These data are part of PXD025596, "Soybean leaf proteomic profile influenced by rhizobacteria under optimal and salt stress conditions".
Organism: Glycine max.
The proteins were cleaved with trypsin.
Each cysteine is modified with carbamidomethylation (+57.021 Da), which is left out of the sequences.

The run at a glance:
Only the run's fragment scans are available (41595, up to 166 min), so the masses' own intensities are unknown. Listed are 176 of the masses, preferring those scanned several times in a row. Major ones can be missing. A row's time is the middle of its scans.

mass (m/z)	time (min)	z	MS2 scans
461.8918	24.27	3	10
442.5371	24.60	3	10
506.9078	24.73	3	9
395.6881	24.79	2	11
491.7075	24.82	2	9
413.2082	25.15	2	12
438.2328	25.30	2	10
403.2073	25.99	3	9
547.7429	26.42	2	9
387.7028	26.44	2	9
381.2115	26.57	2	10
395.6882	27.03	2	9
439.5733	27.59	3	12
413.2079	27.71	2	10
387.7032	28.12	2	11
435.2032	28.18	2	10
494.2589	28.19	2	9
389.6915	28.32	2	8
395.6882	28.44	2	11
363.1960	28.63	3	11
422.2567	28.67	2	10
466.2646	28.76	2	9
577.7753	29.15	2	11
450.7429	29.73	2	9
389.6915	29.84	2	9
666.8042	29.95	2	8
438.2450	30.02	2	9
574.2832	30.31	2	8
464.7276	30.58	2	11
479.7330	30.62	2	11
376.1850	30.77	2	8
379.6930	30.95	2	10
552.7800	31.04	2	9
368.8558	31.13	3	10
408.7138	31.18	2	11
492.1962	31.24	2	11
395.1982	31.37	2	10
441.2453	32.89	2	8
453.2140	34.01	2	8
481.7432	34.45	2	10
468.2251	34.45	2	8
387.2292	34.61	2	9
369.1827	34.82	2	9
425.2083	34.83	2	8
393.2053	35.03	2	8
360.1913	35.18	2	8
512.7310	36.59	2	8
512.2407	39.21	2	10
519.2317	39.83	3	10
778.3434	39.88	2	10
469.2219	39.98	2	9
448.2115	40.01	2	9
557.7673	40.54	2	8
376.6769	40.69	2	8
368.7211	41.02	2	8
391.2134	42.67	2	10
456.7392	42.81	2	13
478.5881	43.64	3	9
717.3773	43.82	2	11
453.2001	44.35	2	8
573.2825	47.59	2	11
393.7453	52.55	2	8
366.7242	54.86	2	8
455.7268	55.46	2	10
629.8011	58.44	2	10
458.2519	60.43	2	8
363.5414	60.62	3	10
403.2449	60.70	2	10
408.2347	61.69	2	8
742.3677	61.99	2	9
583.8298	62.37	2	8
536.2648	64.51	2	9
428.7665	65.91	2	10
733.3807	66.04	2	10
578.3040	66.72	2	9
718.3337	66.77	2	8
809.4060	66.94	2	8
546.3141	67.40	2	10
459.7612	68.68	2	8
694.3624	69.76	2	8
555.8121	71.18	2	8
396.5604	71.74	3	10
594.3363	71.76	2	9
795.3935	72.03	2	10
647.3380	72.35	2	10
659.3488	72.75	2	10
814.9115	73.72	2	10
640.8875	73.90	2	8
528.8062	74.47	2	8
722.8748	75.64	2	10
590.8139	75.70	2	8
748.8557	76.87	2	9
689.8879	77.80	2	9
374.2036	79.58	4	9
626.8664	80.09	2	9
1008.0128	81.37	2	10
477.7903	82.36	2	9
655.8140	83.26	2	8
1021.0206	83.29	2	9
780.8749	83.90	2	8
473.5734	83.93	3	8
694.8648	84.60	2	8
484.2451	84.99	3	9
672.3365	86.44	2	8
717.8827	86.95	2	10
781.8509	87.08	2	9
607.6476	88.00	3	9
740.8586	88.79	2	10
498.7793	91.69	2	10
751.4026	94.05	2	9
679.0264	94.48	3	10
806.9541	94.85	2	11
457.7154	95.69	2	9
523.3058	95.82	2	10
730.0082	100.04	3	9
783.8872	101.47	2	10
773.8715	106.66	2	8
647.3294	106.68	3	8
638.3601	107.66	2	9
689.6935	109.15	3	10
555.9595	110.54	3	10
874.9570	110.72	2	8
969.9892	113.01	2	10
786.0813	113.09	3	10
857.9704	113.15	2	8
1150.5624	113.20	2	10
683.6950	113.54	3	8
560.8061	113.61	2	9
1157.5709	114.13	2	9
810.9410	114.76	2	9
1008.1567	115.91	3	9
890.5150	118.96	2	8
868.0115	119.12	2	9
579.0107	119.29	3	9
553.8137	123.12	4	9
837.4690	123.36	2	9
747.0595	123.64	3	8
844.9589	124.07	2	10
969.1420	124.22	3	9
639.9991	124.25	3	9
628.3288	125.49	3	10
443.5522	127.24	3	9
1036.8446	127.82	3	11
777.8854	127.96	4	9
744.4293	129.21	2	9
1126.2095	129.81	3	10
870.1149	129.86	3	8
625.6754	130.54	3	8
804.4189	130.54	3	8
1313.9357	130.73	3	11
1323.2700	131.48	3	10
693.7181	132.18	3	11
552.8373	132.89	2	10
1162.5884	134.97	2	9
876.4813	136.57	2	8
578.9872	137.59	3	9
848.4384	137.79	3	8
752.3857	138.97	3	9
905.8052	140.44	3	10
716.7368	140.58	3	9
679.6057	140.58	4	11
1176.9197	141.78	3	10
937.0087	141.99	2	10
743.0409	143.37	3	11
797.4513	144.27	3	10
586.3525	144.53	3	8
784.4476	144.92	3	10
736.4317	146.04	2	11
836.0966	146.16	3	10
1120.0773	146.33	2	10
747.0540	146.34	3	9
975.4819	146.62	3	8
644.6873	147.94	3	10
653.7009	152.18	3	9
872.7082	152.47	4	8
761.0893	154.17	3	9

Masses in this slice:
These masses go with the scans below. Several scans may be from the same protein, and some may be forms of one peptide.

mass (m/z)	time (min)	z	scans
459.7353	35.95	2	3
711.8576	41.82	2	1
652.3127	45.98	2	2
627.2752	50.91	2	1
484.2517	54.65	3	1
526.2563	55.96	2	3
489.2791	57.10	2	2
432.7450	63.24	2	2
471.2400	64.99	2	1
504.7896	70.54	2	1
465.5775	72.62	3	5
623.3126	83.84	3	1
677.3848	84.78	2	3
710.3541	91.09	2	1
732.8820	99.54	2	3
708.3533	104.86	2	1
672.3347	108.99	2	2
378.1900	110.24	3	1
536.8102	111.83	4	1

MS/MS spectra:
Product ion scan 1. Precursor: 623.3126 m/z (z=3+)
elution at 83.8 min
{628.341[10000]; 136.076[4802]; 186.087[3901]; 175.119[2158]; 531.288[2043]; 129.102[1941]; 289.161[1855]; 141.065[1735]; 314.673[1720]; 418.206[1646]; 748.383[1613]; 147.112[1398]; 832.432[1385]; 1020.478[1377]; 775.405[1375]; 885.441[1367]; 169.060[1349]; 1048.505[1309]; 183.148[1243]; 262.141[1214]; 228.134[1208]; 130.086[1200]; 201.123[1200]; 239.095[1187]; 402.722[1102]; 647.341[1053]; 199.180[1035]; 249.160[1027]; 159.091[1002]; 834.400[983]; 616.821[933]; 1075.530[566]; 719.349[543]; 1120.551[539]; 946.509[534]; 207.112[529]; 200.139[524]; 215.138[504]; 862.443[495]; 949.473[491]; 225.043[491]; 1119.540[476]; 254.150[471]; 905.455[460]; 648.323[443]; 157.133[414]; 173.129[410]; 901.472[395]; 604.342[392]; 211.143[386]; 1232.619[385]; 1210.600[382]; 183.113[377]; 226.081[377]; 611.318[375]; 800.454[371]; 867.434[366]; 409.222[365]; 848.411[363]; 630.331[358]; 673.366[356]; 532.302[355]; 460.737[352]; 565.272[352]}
Fragment matches: y5 = 628.341, y1 = 175.119, y4 = 531.288, y2 = 289.161, y5²⁺ = 314.673, y3 = 418.206, b8 = 832.432, y6 = 775.405, b7 = 719.349, y7 = 862.443, y8 = 949.473, a2 = 157.133, y5-NH3 = 611.318, b5 = 565.272
Call: IADHQGPLSSSFPIENR
Certainty: 0.99
Could also be: none

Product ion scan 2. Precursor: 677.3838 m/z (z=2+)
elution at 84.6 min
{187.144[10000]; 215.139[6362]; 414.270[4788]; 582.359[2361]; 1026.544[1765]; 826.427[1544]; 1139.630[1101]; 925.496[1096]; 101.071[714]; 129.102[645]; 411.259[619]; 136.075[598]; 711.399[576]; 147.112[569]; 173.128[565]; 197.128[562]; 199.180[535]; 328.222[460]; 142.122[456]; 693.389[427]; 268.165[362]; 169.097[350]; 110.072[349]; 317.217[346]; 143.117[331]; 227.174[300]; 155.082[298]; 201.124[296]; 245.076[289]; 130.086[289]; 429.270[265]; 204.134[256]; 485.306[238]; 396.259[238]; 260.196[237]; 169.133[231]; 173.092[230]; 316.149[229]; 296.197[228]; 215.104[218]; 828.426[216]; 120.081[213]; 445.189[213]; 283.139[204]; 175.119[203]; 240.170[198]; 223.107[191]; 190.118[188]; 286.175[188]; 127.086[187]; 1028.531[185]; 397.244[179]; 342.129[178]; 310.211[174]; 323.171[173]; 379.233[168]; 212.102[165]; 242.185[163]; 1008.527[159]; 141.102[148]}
Fragment matches: a2 = 187.144, b2 = 215.139, y4 = 414.270, y6 = 582.359, y10 = 1026.544, y8 = 826.427, y11 = 1139.630, y9 = 925.496, y1-H2O = 129.102, b4-H2O = 411.259, y7 = 711.399, y1 = 147.112, TV-CO internal = 173.128, b2-H2O = 197.128, II-CO internal = 199.180, b3 = 328.222, y7-H2O = 693.389, PGL internal = 268.165, PA internal = 169.097, y3 = 317.217, II internal = 227.174, PG internal = 155.082, TV internal = 201.124, DE internal = 245.076, y1-NH3 = 130.086, b4 = 429.270, y5 = 485.306, y4-H2O = 396.259, y2 = 260.196, TVD internal = 316.149, VD internal = 215.104, TVDE internal = 445.189, PG-CO internal = 127.086, y4-NH3 = 397.244, DEP internal = 342.129, b3-H2O = 310.211, PAPG internal = 323.171, y2-H2O = 242.185, y10-H2O = 1008.527, PA-CO internal = 141.102
Call: TIITVDEPAPGLK
Certainty: 0.99
Could also be: none

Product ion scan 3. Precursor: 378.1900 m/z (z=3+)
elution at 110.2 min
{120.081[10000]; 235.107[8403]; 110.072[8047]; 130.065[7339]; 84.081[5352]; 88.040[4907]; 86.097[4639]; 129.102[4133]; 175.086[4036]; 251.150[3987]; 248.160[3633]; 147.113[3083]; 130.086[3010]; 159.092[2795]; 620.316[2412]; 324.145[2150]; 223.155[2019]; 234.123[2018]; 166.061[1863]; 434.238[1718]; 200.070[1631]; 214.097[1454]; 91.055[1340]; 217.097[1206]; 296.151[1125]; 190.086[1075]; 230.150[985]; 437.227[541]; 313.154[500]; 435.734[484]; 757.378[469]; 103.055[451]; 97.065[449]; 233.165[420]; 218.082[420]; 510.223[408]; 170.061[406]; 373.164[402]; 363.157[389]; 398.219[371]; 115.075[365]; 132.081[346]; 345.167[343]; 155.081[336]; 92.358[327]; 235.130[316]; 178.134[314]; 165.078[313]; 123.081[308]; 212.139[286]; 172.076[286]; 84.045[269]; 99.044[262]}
Fragment matches: imm(F) = 120.081, a2 = 235.107, imm(H) = 110.072, imm(K-NH3) = 84.081, a1 = 88.040, imm(L/I) = 86.097, y1-H2O = 129.102, LH internal = 251.150, y2 = 248.160, y1 = 147.113, y1-NH3 = 130.086, imm(W) = 159.092, y4 = 620.316, HW internal = 324.145, LH-CO internal = 223.155, y3 = 434.238, HW-CO internal = 296.151, y2-H2O = 230.150, LHW internal = 437.227, y6²⁺ = 435.734, y5 = 757.378, HWW internal = 510.223, WW internal = 373.164, FLH internal = 398.219, WW-CO internal = 345.167
Call: DFLHWWTK
Certainty: 0.99
Could also be: none

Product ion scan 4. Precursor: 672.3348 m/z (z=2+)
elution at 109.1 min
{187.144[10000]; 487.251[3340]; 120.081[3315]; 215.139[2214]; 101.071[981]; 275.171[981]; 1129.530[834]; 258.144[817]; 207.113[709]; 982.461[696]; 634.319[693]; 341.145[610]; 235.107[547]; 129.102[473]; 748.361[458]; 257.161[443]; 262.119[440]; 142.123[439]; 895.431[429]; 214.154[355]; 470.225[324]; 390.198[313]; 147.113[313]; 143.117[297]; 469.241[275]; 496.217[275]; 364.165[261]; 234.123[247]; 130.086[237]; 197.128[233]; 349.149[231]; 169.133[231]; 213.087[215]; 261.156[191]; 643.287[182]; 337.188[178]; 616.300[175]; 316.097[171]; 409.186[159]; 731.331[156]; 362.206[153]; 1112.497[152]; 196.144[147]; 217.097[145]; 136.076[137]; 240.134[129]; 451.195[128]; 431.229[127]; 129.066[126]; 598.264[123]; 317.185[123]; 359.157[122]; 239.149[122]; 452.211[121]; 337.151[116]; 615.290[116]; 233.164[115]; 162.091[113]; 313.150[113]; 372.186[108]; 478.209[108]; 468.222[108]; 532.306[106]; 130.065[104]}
Fragment matches: a2 = 187.144, y4 = 487.251, imm(F) = 120.081, b2 = 215.139, imm(Q) = 101.071, y2 = 275.171, y9 = 1129.530, y2-NH3 = 258.144, FS-CO internal = 207.113, y8 = 982.461, y5 = 634.319, PDQ internal = 341.145, FS internal = 235.107, y1-H2O = 129.102, y6 = 748.361, y2-H2O = 257.161, FN internal = 262.119, y7 = 895.431, y4-NH3 = 470.225, y3 = 390.198, y1 = 147.113, y4-H2O = 469.241, FSFN internal = 496.217, FN-CO internal = 234.123, y1-NH3 = 130.086, b2-H2O = 197.128, SFN internal = 349.149, PD internal = 213.087, FNF internal = 409.186, y6-NH3 = 731.331, b3 = 362.206, y9-NH3 = 1112.497, FS-H2O internal = 217.097, b4-H2O = 431.229, y3-H2O = 372.186
Call: TIFSFNFPDQK
Certainty: 0.99
Could also be: none

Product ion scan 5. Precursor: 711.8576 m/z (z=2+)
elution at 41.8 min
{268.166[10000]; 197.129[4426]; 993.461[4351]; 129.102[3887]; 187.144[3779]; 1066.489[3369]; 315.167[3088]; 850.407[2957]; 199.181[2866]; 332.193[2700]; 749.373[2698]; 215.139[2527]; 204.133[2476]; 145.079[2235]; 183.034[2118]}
Fragment matches: b3-H2O = 268.166, b2-H2O = 197.129, y1-H2O = 129.102, a2 = 187.144, y11 = 1066.489, y3-NH3 = 315.167, y3 = 332.193, y8 = 749.373, b2 = 215.139, y2 = 204.133
Call: LTAASETGSSSVQGK
Certainty: 0.90
Could also be: none

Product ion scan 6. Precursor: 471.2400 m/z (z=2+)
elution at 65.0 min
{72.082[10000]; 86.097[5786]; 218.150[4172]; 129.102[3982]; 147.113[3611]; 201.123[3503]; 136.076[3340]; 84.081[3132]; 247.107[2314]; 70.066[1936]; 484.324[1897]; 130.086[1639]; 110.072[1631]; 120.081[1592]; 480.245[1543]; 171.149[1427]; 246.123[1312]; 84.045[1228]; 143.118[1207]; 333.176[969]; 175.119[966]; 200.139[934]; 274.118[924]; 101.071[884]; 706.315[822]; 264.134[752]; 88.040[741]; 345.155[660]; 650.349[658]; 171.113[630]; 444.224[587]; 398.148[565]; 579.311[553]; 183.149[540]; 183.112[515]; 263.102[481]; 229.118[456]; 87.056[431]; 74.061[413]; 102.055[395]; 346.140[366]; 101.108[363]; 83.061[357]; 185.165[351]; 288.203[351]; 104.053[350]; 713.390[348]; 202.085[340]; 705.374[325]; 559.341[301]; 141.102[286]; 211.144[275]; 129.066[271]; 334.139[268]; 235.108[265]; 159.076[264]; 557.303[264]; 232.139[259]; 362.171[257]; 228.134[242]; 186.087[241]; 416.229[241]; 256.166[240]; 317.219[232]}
Fragment matches: imm(V) = 72.082, y2 = 218.150, y1-H2O = 129.102, y1 = 147.113, y2-NH3 = 201.123, imm(Y) = 136.076, imm(K-NH3) = 84.081, y1-NH3 = 130.086, imm(F) = 120.081, y4 = 480.245, imm(Q-NH3) = 84.045, AV-CO internal = 143.118, y3 = 333.176, y2-H2O = 200.139, b2-H2O = 274.118, a1 = 101.071, b6-H2O = 706.315, a2 = 264.134, imm(D) = 88.040, b3-H2O = 345.155, y6 = 650.349, AV internal = 171.113, b4-H2O = 444.224, y5 = 579.311, FD internal = 263.102, b3-NH3 = 346.140, imm(K) = 101.108, FDA internal = 334.139, YA internal = 235.108, VFD internal = 362.171
Call: QYAVFDAK
Certainty: 0.99
Could also be: none

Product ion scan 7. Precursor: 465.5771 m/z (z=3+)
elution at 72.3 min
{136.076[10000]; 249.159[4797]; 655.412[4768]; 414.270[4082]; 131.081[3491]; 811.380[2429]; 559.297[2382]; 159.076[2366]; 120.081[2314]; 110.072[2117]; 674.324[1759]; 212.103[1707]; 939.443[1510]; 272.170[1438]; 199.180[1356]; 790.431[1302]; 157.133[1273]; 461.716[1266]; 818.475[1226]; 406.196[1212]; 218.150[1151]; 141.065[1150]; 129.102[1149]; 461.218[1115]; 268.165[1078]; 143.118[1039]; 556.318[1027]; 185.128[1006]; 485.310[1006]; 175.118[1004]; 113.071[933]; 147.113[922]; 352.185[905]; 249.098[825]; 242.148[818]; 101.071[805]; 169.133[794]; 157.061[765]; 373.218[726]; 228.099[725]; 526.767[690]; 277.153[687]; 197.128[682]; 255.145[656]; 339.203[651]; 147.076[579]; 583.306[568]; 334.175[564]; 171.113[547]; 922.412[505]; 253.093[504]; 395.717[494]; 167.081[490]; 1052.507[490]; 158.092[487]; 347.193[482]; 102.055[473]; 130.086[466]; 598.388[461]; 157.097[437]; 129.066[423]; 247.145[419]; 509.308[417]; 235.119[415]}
Fragment matches: a2 = 131.081, y6 = 811.380, y4 = 559.297, b2 = 159.076, imm(H) = 110.072, y5 = 674.324, b3-H2O = 212.103, y7 = 939.443, y2 = 272.170, y7-NH3²⁺ = 461.716, y6²⁺ = 406.196, b2-H2O = 141.065, y7-H2O²⁺ = 461.218, y1 = 175.118, imm(Q) = 101.071, y3 = 373.218, y8²⁺ = 526.767, y2-NH3 = 255.145, y9²⁺ = 583.306, y7-NH3 = 922.412, y8 = 1052.507, y1-NH3 = 158.092
Call: ASALIQHDWTPR
Certainty: 0.99
Could also be: none
Probable co-eluting peptide: LYGLAPVAK (2+), giving y1 = 147.113, y2 = 218.150, b2 = 277.153, b3 = 334.175, y4 = 414.270, y5 = 485.310, y6 = 598.388, y7 = 655.412, y8 = 818.475

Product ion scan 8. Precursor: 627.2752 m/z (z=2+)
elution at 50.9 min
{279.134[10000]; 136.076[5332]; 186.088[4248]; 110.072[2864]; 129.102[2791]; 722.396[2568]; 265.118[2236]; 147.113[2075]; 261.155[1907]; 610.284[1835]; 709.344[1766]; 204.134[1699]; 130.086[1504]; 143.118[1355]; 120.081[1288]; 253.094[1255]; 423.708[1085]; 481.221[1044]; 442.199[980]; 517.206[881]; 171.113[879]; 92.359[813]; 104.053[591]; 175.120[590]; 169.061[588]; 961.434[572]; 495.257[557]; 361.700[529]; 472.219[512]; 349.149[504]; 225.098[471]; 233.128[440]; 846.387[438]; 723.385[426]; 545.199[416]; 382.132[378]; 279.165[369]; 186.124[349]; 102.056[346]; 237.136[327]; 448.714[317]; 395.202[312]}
Fragment matches: imm(Y) = 136.076, imm(H) = 110.072, y1-H2O = 129.102, a2 = 265.118, y1 = 147.113, y3 = 261.155, y6 = 610.284, y7 = 709.344, y2 = 204.134, y1-NH3 = 130.086, imm(F) = 120.081, DH internal = 253.094, y8²⁺ = 423.708, y9²⁺ = 481.221, a4 = 517.206, y9 = 961.434, y5 = 495.257, y9-H2O²⁺ = 472.219, SFGG internal = 349.149, DH-CO internal = 225.098, b4 = 545.199, EDH internal = 382.132, y2-H2O = 186.124, imm(E) = 102.056, HV internal = 237.136
Call: YEDHVDSFGGK
Certainty: 0.99
Could also be: none

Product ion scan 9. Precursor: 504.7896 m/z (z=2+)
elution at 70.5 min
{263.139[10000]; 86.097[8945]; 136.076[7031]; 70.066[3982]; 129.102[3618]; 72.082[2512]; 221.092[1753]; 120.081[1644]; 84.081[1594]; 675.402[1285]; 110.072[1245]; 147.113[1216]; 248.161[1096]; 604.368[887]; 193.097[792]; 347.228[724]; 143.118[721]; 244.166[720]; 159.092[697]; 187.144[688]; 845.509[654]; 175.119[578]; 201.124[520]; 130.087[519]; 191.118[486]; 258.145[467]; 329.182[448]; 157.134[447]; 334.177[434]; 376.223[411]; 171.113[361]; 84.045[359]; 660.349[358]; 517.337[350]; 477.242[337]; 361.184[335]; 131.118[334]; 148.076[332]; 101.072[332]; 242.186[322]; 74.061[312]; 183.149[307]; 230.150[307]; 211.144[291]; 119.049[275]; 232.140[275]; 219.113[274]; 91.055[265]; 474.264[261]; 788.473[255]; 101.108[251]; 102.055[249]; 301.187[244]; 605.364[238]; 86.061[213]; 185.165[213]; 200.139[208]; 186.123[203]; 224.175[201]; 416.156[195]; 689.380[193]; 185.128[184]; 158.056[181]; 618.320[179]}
Fragment matches: imm(L/I) = 86.097, imm(Y) = 136.076, y1-H2O = 129.102, imm(V) = 72.082, b2 = 221.092, imm(K-NH3) = 84.081, y7 = 675.402, y1 = 147.113, y2 = 248.161, y6 = 604.368, a2 = 193.097, y3 = 347.228, GL-CO internal = 143.118, y9 = 845.509, VT internal = 201.124, y1-NH3 = 130.087, SGI internal = 258.145, GLAS internal = 329.182, LA-CO internal = 157.134, b3 = 334.177, GL internal = 171.113, y5 = 517.337, imm(T) = 74.061, y2-H2O = 230.150, imm(K) = 101.108, LA internal = 185.128
Call: YGLASGIVTK
Certainty: 0.99
Could also be: none

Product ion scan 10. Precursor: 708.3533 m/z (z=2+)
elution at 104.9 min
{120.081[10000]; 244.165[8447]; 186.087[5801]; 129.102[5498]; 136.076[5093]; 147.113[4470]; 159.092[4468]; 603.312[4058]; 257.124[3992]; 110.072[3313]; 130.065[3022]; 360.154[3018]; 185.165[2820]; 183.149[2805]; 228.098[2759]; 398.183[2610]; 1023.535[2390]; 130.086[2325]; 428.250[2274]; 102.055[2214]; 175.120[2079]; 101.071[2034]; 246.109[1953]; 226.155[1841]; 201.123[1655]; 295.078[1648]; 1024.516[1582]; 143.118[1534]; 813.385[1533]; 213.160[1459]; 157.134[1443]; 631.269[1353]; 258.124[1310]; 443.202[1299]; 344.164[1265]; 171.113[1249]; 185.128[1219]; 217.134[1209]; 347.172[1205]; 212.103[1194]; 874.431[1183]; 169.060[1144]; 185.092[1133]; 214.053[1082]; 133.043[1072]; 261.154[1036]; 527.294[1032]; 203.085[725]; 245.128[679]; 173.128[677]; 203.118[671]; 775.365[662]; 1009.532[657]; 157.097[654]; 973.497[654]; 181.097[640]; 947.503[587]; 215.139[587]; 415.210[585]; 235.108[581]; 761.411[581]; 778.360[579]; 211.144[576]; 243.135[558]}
Fragment matches: imm(F) = 120.081, y2 = 244.165, b2 = 186.087, y1-H2O = 129.102, y1 = 147.113, imm(W) = 159.092, y5 = 603.312, b3 = 257.124, DPF internal = 360.154, y1-NH3 = 130.086, y2-H2O = 226.155, b8 = 813.385, b4 = 443.202, y8 = 874.431, b2-NH3 = 169.060, y7 = 775.365, y9 = 973.497, a4 = 415.210
Call: ANAWVVGDPFDPK
Certainty: 0.99
Could also be: none

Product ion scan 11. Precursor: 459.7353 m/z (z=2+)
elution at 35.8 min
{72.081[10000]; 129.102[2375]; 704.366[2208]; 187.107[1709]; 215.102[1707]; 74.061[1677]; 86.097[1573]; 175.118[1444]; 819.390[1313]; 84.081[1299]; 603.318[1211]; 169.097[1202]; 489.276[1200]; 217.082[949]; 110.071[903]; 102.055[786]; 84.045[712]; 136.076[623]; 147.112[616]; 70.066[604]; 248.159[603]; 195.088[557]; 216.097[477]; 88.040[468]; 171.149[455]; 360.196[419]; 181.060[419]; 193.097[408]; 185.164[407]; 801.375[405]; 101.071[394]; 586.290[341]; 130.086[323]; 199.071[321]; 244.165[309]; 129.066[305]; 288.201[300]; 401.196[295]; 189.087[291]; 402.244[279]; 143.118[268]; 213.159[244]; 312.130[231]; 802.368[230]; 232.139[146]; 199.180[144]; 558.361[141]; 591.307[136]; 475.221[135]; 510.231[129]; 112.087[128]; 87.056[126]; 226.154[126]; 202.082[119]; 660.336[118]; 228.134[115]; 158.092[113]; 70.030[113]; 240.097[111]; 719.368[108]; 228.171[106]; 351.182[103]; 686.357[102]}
Fragment matches: imm(V) = 72.081, y6 = 704.366, a2 = 187.107, b2 = 215.102, imm(T) = 74.061, imm(L/I) = 86.097, y1 = 175.118, y7 = 819.390, y5 = 603.318, y4 = 489.276, DT internal = 217.082, TN internal = 216.097, imm(D) = 88.040, y7-H2O = 801.375, y5-NH3 = 586.290, DT-H2O internal = 199.071, y2 = 288.201, y7-H2O²⁺ = 401.196, DT-CO internal = 189.087, y3 = 402.244, y7-NH3 = 802.368, imm(R-NH3) = 112.087, imm(N) = 87.056, NS internal = 202.082, NL internal = 228.134, y1-NH3 = 158.092, y6-H2O = 686.357
Call: VDTNSNLR
Certainty: 0.99
Could also be: none

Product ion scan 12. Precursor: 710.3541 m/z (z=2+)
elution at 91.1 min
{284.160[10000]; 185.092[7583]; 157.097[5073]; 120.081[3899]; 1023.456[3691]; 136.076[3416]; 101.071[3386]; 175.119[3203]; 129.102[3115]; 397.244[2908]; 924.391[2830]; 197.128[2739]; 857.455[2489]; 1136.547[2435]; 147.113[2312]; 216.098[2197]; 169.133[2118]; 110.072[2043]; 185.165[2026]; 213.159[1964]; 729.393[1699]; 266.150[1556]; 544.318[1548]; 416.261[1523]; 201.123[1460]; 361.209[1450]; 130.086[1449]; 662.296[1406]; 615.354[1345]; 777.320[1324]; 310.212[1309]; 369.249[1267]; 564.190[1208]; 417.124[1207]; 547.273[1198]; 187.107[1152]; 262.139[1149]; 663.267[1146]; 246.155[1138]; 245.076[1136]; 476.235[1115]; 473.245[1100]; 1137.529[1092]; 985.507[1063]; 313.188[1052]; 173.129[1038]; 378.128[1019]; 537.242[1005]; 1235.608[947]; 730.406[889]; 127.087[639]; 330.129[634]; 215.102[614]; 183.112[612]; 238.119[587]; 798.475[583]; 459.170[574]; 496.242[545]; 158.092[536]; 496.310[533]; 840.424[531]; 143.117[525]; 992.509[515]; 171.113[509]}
Fragment matches: b3 = 284.160, b2 = 185.092, a2 = 157.097, imm(F) = 120.081, y9 = 1023.456, y1-H2O = 129.102, b4 = 397.244, y8 = 924.391, PV internal = 197.128, y10 = 1136.547, y1 = 147.113, PV-CO internal = 169.133, VI-CO internal = 185.165, VI internal = 213.159, b3-H2O = 266.150, y3 = 361.209, y1-NH3 = 130.086, y6 = 662.296, y7 = 777.320, PVI internal = 310.212, a4 = 369.249, DDAD internal = 417.124, y5 = 547.273, DV-CO internal = 187.107, y2 = 262.139, y4 = 476.235, FDD internal = 378.128, y11 = 1235.608, DVD internal = 330.129, DV internal = 215.102, b5 = 496.310
Call: SPVIVFDDADVDK
Certainty: 0.99
Could also be: none

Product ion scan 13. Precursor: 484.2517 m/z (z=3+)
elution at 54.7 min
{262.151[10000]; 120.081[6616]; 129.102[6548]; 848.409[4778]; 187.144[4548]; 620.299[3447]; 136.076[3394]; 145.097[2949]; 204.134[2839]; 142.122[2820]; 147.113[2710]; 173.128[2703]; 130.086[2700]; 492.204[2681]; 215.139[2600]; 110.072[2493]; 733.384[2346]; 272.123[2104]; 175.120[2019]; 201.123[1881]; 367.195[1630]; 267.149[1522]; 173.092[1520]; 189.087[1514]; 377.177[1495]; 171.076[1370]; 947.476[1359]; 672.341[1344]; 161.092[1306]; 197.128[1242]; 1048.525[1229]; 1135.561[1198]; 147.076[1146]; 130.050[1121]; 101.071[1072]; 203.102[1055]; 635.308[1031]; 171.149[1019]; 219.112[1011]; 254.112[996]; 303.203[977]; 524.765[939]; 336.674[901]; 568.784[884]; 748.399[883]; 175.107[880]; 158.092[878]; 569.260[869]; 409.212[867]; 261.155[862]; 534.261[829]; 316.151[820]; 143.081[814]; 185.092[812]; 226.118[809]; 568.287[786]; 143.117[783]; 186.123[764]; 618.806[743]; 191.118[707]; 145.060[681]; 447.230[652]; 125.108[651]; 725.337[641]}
Fragment matches: y2 = 262.151, y7 = 848.409, a2 = 187.144, y5 = 620.299, y4 = 492.204, b2 = 215.139, y6 = 733.384, y1 = 175.120, y6²⁺ = 367.195, y3 = 377.177, y8 = 947.476, b2-H2O = 197.128, y9 = 1048.525, y10 = 1135.561, y9²⁺ = 524.765, y10²⁺ M+1 = 568.784, y1-NH3 = 158.092, TVD internal = 316.151, y10²⁺ = 568.287, y11²⁺ = 618.806
Call: ITTSTVDIKDDSR
Certainty: 0.99
Could also be: none

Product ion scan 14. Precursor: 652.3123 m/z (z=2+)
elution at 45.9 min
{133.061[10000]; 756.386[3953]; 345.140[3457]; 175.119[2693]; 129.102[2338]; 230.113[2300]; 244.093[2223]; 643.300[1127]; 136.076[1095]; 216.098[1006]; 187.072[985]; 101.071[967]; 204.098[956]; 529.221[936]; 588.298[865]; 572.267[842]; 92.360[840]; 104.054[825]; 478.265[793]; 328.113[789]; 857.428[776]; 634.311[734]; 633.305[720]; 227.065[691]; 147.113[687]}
Fragment matches: y1 = 133.061, b7 = 756.386, TQD internal = 345.140, TQ internal = 230.113, QD internal = 244.093, b6 = 643.300, QD-CO internal = 216.098, y2-NH3 = 187.072, imm(Q) = 101.071, y2 = 204.098, b5 = 572.267, b8 = 857.428
Call: KVNDDAITQDAN
Certainty: 0.99
Could also be: none

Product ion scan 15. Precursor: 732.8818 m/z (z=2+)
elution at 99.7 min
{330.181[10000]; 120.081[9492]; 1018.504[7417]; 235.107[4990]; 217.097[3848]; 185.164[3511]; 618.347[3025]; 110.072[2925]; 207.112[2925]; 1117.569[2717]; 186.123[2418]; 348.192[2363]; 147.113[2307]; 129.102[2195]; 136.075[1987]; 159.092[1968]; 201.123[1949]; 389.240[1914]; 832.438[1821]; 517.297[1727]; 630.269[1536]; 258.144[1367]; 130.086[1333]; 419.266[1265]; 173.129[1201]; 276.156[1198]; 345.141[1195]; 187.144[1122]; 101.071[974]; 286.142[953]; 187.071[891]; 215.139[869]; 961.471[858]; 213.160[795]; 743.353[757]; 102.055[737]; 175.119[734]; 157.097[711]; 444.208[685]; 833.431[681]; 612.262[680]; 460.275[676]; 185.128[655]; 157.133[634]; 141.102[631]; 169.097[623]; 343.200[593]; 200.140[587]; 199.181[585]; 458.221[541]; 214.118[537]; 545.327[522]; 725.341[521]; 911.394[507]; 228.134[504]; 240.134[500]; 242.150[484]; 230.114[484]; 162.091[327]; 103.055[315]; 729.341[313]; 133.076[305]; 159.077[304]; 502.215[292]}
Fragment matches: b3-H2O = 330.181, imm(F) = 120.081, y10 = 1018.504, b2 = 235.107, b2-H2O = 217.097, LV-CO internal = 185.164, y6 = 618.347, a2 = 207.112, y11 = 1117.569, b3 = 348.192, y1 = 147.113, y1-H2O = 129.102, SL internal = 201.123, y3 = 389.240, y8 = 832.438, y5 = 517.297, y2-H2O = 258.144, y1-NH3 = 130.086, SL-CO internal = 173.129, y2 = 276.156, DTGA internal = 345.141, VGE internal = 286.142, GE internal = 187.071, y9 = 961.471, LV internal = 213.160, imm(E) = 102.055, VG internal = 157.097, y4 = 460.275, AI internal = 185.128, AI-CO internal = 157.133, GAI internal = 242.150, TGA internal = 230.114, TG internal = 159.077
Call: FSLVGEVDTGAIEK
Certainty: 0.99
Could also be: none

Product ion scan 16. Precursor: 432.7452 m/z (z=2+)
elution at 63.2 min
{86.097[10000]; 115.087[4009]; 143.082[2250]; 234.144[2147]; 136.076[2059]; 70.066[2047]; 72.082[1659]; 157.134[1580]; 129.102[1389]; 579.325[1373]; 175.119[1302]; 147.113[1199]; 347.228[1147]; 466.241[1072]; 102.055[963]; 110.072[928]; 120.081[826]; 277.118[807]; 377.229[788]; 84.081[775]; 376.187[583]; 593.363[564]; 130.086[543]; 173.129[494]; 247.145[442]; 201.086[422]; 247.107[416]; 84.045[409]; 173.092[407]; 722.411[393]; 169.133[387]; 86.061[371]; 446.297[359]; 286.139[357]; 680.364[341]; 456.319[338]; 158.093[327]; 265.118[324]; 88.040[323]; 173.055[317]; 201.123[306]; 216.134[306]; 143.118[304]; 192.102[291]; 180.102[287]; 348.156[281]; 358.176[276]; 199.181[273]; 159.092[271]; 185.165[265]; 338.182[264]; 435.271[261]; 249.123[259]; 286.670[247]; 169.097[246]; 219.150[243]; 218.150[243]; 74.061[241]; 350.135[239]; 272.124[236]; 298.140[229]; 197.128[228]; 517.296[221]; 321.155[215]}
Fragment matches: imm(L/I) = 86.097, a2 = 115.087, b2 = 143.082, y2 = 234.144, imm(V) = 72.082, y1-H2O = 129.102, y1 = 147.113, y3 = 347.228, imm(E) = 102.055, imm(F) = 120.081, EF internal = 277.118, imm(K-NH3) = 84.081, EFV internal = 376.187, y5 = 593.363, y1-NH3 = 130.086, IS-CO internal = 173.129, FV internal = 247.145, AE internal = 201.086, imm(E-H2O) = 84.045, AE-CO internal = 173.092, y6 = 722.411, y4 = 446.297, IS internal = 201.123, y2-H2O = 216.134, AEF internal = 348.156, EFV-H2O internal = 358.176, EF-CO internal = 249.123, FV-CO internal = 219.150, b3 = 272.124
Call: AAEFVISK
Certainty: 0.99
Could also be: none

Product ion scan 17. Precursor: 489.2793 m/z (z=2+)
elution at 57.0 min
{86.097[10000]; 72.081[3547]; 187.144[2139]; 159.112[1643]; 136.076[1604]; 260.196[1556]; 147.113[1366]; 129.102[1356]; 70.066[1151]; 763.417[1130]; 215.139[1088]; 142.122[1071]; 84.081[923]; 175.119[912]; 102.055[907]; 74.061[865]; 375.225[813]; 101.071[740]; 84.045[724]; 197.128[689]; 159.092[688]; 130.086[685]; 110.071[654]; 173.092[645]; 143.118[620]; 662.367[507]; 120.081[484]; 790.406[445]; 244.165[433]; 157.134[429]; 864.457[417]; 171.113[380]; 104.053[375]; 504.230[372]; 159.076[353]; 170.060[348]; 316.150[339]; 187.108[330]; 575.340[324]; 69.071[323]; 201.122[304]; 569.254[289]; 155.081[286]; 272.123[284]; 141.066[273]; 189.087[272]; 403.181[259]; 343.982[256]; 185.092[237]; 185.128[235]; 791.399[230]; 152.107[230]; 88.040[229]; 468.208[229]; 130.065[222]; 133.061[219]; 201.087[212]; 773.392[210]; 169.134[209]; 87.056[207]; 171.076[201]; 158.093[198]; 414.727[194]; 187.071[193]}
Compared with scan 13, the neutral mass is about 473.19 Da lighter. The peaks in common include that scan's b2. Shifted by that mass: that scan's y5 to 147.113 (y1 here), y6 to 260.196 (y2 here), y7 to 375.225 (y3 here), y9 to 575.340 (y5 here), y10 to 662.367 (y6 here).
Fragment matches: imm(L/I) = 86.097, imm(V) = 72.081, a2 = 187.144, y2 = 260.196, y1 = 147.113, y1-H2O = 129.102, y7 = 763.417, b2 = 215.139, imm(K-NH3) = 84.081, imm(T) = 74.061, y3 = 375.225, b2-H2O = 197.128, y1-NH3 = 130.086, y6 = 662.367, y8 = 864.457, TVD internal = 316.150, y5 = 575.340, TV internal = 201.122, TS internal = 189.087, STVD internal = 403.181, imm(D) = 88.040, TS-H2O internal = 171.076
Call: ITTSTVDIK
Certainty: 0.99
Could also be: none

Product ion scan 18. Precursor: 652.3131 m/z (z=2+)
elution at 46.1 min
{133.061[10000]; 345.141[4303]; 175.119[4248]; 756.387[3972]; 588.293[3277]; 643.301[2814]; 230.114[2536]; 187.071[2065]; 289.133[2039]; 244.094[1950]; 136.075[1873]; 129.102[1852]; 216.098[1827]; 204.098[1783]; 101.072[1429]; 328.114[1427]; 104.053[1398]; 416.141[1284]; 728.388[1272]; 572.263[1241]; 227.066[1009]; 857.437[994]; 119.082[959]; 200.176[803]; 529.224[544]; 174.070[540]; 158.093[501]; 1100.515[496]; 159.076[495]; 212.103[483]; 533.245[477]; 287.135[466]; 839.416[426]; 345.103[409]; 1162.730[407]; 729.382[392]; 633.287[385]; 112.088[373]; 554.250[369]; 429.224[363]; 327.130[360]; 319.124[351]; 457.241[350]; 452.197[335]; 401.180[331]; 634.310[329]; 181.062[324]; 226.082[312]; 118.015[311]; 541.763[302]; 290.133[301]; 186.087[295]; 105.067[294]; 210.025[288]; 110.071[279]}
The same precursor as scan 14 and at about the same time. Shared peaks include scan 14's b5, b6, b7, b8, y1 and y2.
Fragment matches: y1 = 133.061, TQD internal = 345.141, b7 = 756.387, b6 = 643.301, y2-NH3 = 187.071, y2 = 204.098, imm(Q) = 101.072, NDDA internal = 416.141, a7 = 728.388, b5 = 572.263, b8 = 857.437, a2 = 200.176, b10 = 1100.515, b8-H2O = 839.416, NDD internal = 345.103, b5-H2O = 554.250, b8²⁺ = 429.224, TQD-H2O internal = 327.130, y3 = 319.124, b4 = 457.241, b10-H2O²⁺ = 541.763, y2-H2O = 186.087
Call: KVNDDAITQDAN
Certainty: 0.99
Could also be: none

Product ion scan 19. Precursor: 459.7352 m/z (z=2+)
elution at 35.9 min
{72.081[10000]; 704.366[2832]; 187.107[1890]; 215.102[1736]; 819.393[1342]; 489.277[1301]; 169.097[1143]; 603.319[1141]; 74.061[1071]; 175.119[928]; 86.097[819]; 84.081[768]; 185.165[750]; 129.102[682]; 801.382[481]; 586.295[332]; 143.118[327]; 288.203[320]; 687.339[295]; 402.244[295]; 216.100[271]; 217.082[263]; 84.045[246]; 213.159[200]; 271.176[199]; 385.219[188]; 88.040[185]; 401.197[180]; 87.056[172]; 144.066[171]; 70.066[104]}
Same precursor as scan 11 and at about the same time. Shared peaks include that scan's b2, y1, y2, y3, y4, y5, y6 and y7.
Fragment matches: imm(V) = 72.081, y6 = 704.366, a2 = 187.107, b2 = 215.102, y7 = 819.393, y4 = 489.277, y5 = 603.319, imm(T) = 74.061, y1 = 175.119, imm(L/I) = 86.097, y7-H2O = 801.382, y5-NH3 = 586.295, y2 = 288.203, y6-NH3 = 687.339, y3 = 402.244, DT internal = 217.082, y2-NH3 = 271.176, y3-NH3 = 385.219, imm(D) = 88.040, y7-H2O²⁺ = 401.197, imm(N) = 87.056
Call: VDTNSNLR
Certainty: 0.99
Could also be: none

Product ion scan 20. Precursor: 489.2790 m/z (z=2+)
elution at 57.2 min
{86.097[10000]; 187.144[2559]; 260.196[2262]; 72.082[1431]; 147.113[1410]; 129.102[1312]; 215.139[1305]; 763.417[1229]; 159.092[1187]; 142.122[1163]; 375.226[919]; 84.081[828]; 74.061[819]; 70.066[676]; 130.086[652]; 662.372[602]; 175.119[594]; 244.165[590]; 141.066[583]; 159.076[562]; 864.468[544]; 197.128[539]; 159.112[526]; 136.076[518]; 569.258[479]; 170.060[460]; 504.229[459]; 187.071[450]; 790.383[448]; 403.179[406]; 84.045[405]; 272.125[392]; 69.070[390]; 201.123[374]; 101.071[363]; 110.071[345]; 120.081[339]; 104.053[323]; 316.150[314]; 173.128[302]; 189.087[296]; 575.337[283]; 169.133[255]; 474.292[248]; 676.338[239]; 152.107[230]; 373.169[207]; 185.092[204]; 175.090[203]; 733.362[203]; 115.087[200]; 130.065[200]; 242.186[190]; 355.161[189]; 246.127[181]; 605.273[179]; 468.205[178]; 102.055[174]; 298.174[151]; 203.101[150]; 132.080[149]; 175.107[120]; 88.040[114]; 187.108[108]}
The same precursor as scan 17 and at about the same time. Recurring here: that scan's b2, y1, y2, y3, y5, y6, y7 and y8.
Fragment matches: imm(L/I) = 86.097, a2 = 187.144, y2 = 260.196, imm(V) = 72.082, y1 = 147.113, y1-H2O = 129.102, b2 = 215.139, y7 = 763.417, y3 = 375.226, imm(K-NH3) = 84.081, imm(T) = 74.061, y1-NH3 = 130.086, y6 = 662.372, y8 = 864.468, b2-H2O = 197.128, STVD internal = 403.179, TV internal = 201.123, TVD internal = 316.150, TV-CO internal = 173.128, TS internal = 189.087, y5 = 575.337, y4 = 474.292, TT-H2O internal = 185.092, y2-H2O = 242.186, b3-H2O = 298.174, TT internal = 203.101, TT-CO internal = 175.107, imm(D) = 88.040
Call: ITTSTVDIK
Certainty: 0.99
Could also be: none

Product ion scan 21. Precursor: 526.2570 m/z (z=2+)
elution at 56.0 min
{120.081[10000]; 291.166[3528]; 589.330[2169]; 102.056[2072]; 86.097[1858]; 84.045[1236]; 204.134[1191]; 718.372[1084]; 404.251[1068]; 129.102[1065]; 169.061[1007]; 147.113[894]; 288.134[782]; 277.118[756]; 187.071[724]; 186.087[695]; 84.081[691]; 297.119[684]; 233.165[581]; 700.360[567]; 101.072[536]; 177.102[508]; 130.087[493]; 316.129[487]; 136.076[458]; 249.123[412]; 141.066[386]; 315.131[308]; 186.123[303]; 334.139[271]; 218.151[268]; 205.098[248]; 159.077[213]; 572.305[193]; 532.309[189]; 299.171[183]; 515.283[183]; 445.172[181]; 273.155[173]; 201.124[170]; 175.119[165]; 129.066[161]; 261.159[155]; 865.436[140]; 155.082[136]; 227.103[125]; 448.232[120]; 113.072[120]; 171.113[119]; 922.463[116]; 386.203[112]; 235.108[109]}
Fragment matches: imm(F) = 120.081, y3 = 291.166, y6 = 589.330, a1 = 102.056, imm(L/I) = 86.097, imm(E-H2O) = 84.045, y2 = 204.134, y7 = 718.372, y4 = 404.251, y1-H2O = 129.102, b2-H2O = 169.061, y1 = 147.113, FE internal = 277.118, b2 = 187.071, GQ internal = 186.087, imm(K-NH3) = 84.081, EGQ-H2O internal = 297.119, y7-H2O = 700.360, imm(Q) = 101.072, GF-CO internal = 177.102, y1-NH3 = 130.087, b3-H2O = 316.129, FE-CO internal = 249.123, EGQ internal = 315.131, y2-H2O = 186.123, b3 = 334.139, GF internal = 205.098, a2 = 159.077, y6-NH3 = 572.305, y5 = 532.309, GQI internal = 299.171, y5-NH3 = 515.283, b4-H2O = 445.172, y3-H2O = 273.155, IS internal = 201.124, y8 = 865.436, y9 = 922.463, GQIS internal = 386.203
Call: EGFEGQISGK
Certainty: 0.99
Could also be: none

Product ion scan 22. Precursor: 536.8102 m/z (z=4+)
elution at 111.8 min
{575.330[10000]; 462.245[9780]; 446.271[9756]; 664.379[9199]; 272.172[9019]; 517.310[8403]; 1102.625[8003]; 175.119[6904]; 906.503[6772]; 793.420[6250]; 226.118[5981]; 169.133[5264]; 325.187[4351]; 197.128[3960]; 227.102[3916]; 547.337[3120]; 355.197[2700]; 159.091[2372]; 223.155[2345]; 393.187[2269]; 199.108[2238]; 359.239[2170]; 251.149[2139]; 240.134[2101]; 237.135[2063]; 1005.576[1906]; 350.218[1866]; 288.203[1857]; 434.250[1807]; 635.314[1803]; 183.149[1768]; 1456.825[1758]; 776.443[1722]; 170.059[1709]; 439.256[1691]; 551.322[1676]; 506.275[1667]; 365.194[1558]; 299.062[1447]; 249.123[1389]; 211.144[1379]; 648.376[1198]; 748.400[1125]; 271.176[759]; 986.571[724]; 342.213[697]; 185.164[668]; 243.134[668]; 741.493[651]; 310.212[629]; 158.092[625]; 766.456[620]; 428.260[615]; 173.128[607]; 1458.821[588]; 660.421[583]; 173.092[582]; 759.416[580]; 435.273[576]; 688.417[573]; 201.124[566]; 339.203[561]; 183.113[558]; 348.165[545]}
Fragment matches: b5 = 575.330, PQVH internal = 462.245, y4 = 446.271, y6 = 664.379, y5 = 517.310, y10 = 1102.625, y1 = 175.119, y8 = 906.503, y7 = 793.420, PQ internal = 226.118, PV-CO internal = 169.133, PQV internal = 325.187, PV internal = 197.128, PE internal = 227.102, a5 = 547.337, PEK internal = 355.197, HI-CO internal = 223.155, PE-CO internal = 199.108, y3 = 359.239, HI internal = 251.149, VH internal = 237.135, y9 = 1005.576, VHI internal = 350.218, y2 = 288.203, a2 = 183.149, y13 = 1456.825, y14-H2O²⁺ = 776.443, PVLE internal = 439.256, PEKPV internal = 551.322, QVH internal = 365.194, b2 = 211.144, y2-NH3 = 271.176, y3-NH3 = 342.213, LE internal = 243.134, PVL internal = 310.212, y1-NH3 = 158.092, y4-H2O = 428.260, a6 = 660.421, b6 = 688.417, b3 = 339.203
Call: IPQVHIPEKPVLEFASALR
Certainty: 0.99
Could also be: none

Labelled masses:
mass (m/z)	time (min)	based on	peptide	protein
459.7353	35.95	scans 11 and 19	VDTNSNLR	Uncharacterized protein (C6TGZ7)
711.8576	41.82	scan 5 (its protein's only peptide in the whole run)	LTAASETGSSSVQGK	GBF-interacting protein 1 N-terminal domain-containing protein (I1JH91) (rests on one peptide)
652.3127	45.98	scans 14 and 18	KVNDDAITQDAN	dCTP pyrophosphatase 1 (C6T0F8)
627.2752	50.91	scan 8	YEDHVDSFGGK	Reticulon-like protein (C6TGW1)
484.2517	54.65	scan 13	ITTSTVDIKDDSR	DNA/RNA-binding protein Alba-like domain-containing protein (C6SVJ8)
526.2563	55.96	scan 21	EGFEGQISGK	Proteasome subunit alpha type (C6TH59)
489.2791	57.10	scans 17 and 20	ITTSTVDIK	DNA/RNA-binding protein Alba-like domain-containing protein (C6SVJ8)
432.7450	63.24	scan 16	AAEFVISK	NADH:ubiquinone oxidoreductase-like 20kDa subunit domain-containing protein (I1K8C1)
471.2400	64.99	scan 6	QYAVFDAK	Reticulon-like protein (C6TGW1)
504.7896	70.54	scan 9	YGLASGIVTK	ALDH2C4
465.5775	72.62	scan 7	ASALIQHDWTPR	Uncharacterized protein (C6TGZ7)
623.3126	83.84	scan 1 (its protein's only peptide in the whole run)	IADHQGPLSSSFPIENR	MPN domain-containing protein (I1NB01) (rests on one peptide)
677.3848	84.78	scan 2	TIITVDEPAPGLK	Uncharacterized protein (C6TGZ7)
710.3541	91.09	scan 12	SPVIVFDDADVDK	ALDH2C4
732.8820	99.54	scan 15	FSLVGEVDTGAIEK	Uncharacterized protein (C6TGZ7)
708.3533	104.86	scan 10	ANAWVVGDPFDPK	ALDH2C4
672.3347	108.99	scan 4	TIFSFNFPDQK	Uncharacterized protein (C6TGZ7)
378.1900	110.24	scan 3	DFLHWWTK	NADH:ubiquinone oxidoreductase-like 20kDa subunit domain-containing protein (I1K8C1)
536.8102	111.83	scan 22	IPQVHIPEKPVLEFASALR	Reticulon-like protein (C6TGW1)

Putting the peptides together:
- Scans 2, 4, 7, 11, 15 and 19: 5 peptides of Uncharacterized protein (LOC100805016, C6TGZ7). These scans cover residues 71-102, 237-248 and 251-264 of its 276 residues.
- Scans 3 and 16: 2 peptides of NADH:ubiquinone oxidoreductase-like 20kDa subunit domain-containing protein (LOC100802267, I1K8C1). These scans cover residues 59-66 and 206-213 of its 213 residues.
- Scans 6, 8 and 22: 3 peptides of Reticulon-like protein (LOC100811024, C6TGW1). These scans cover residues 133-151, 213-223 and 231-238 of its 254 residues.
- Scans 9, 10 and 12: 3 peptides of Aldehyde dehydrogenase 1 (ALDH2C4, I1KIS3). These scans cover residues 273-285, 326-338 and 425-434 of its 501 residues.
- Scans 13, 17 and 20: 2 peptides of DNA/RNA-binding protein Alba-like domain-containing protein (LOC100305539, C6SVJ8). These scans cover residues 89-101 of its 144 residues.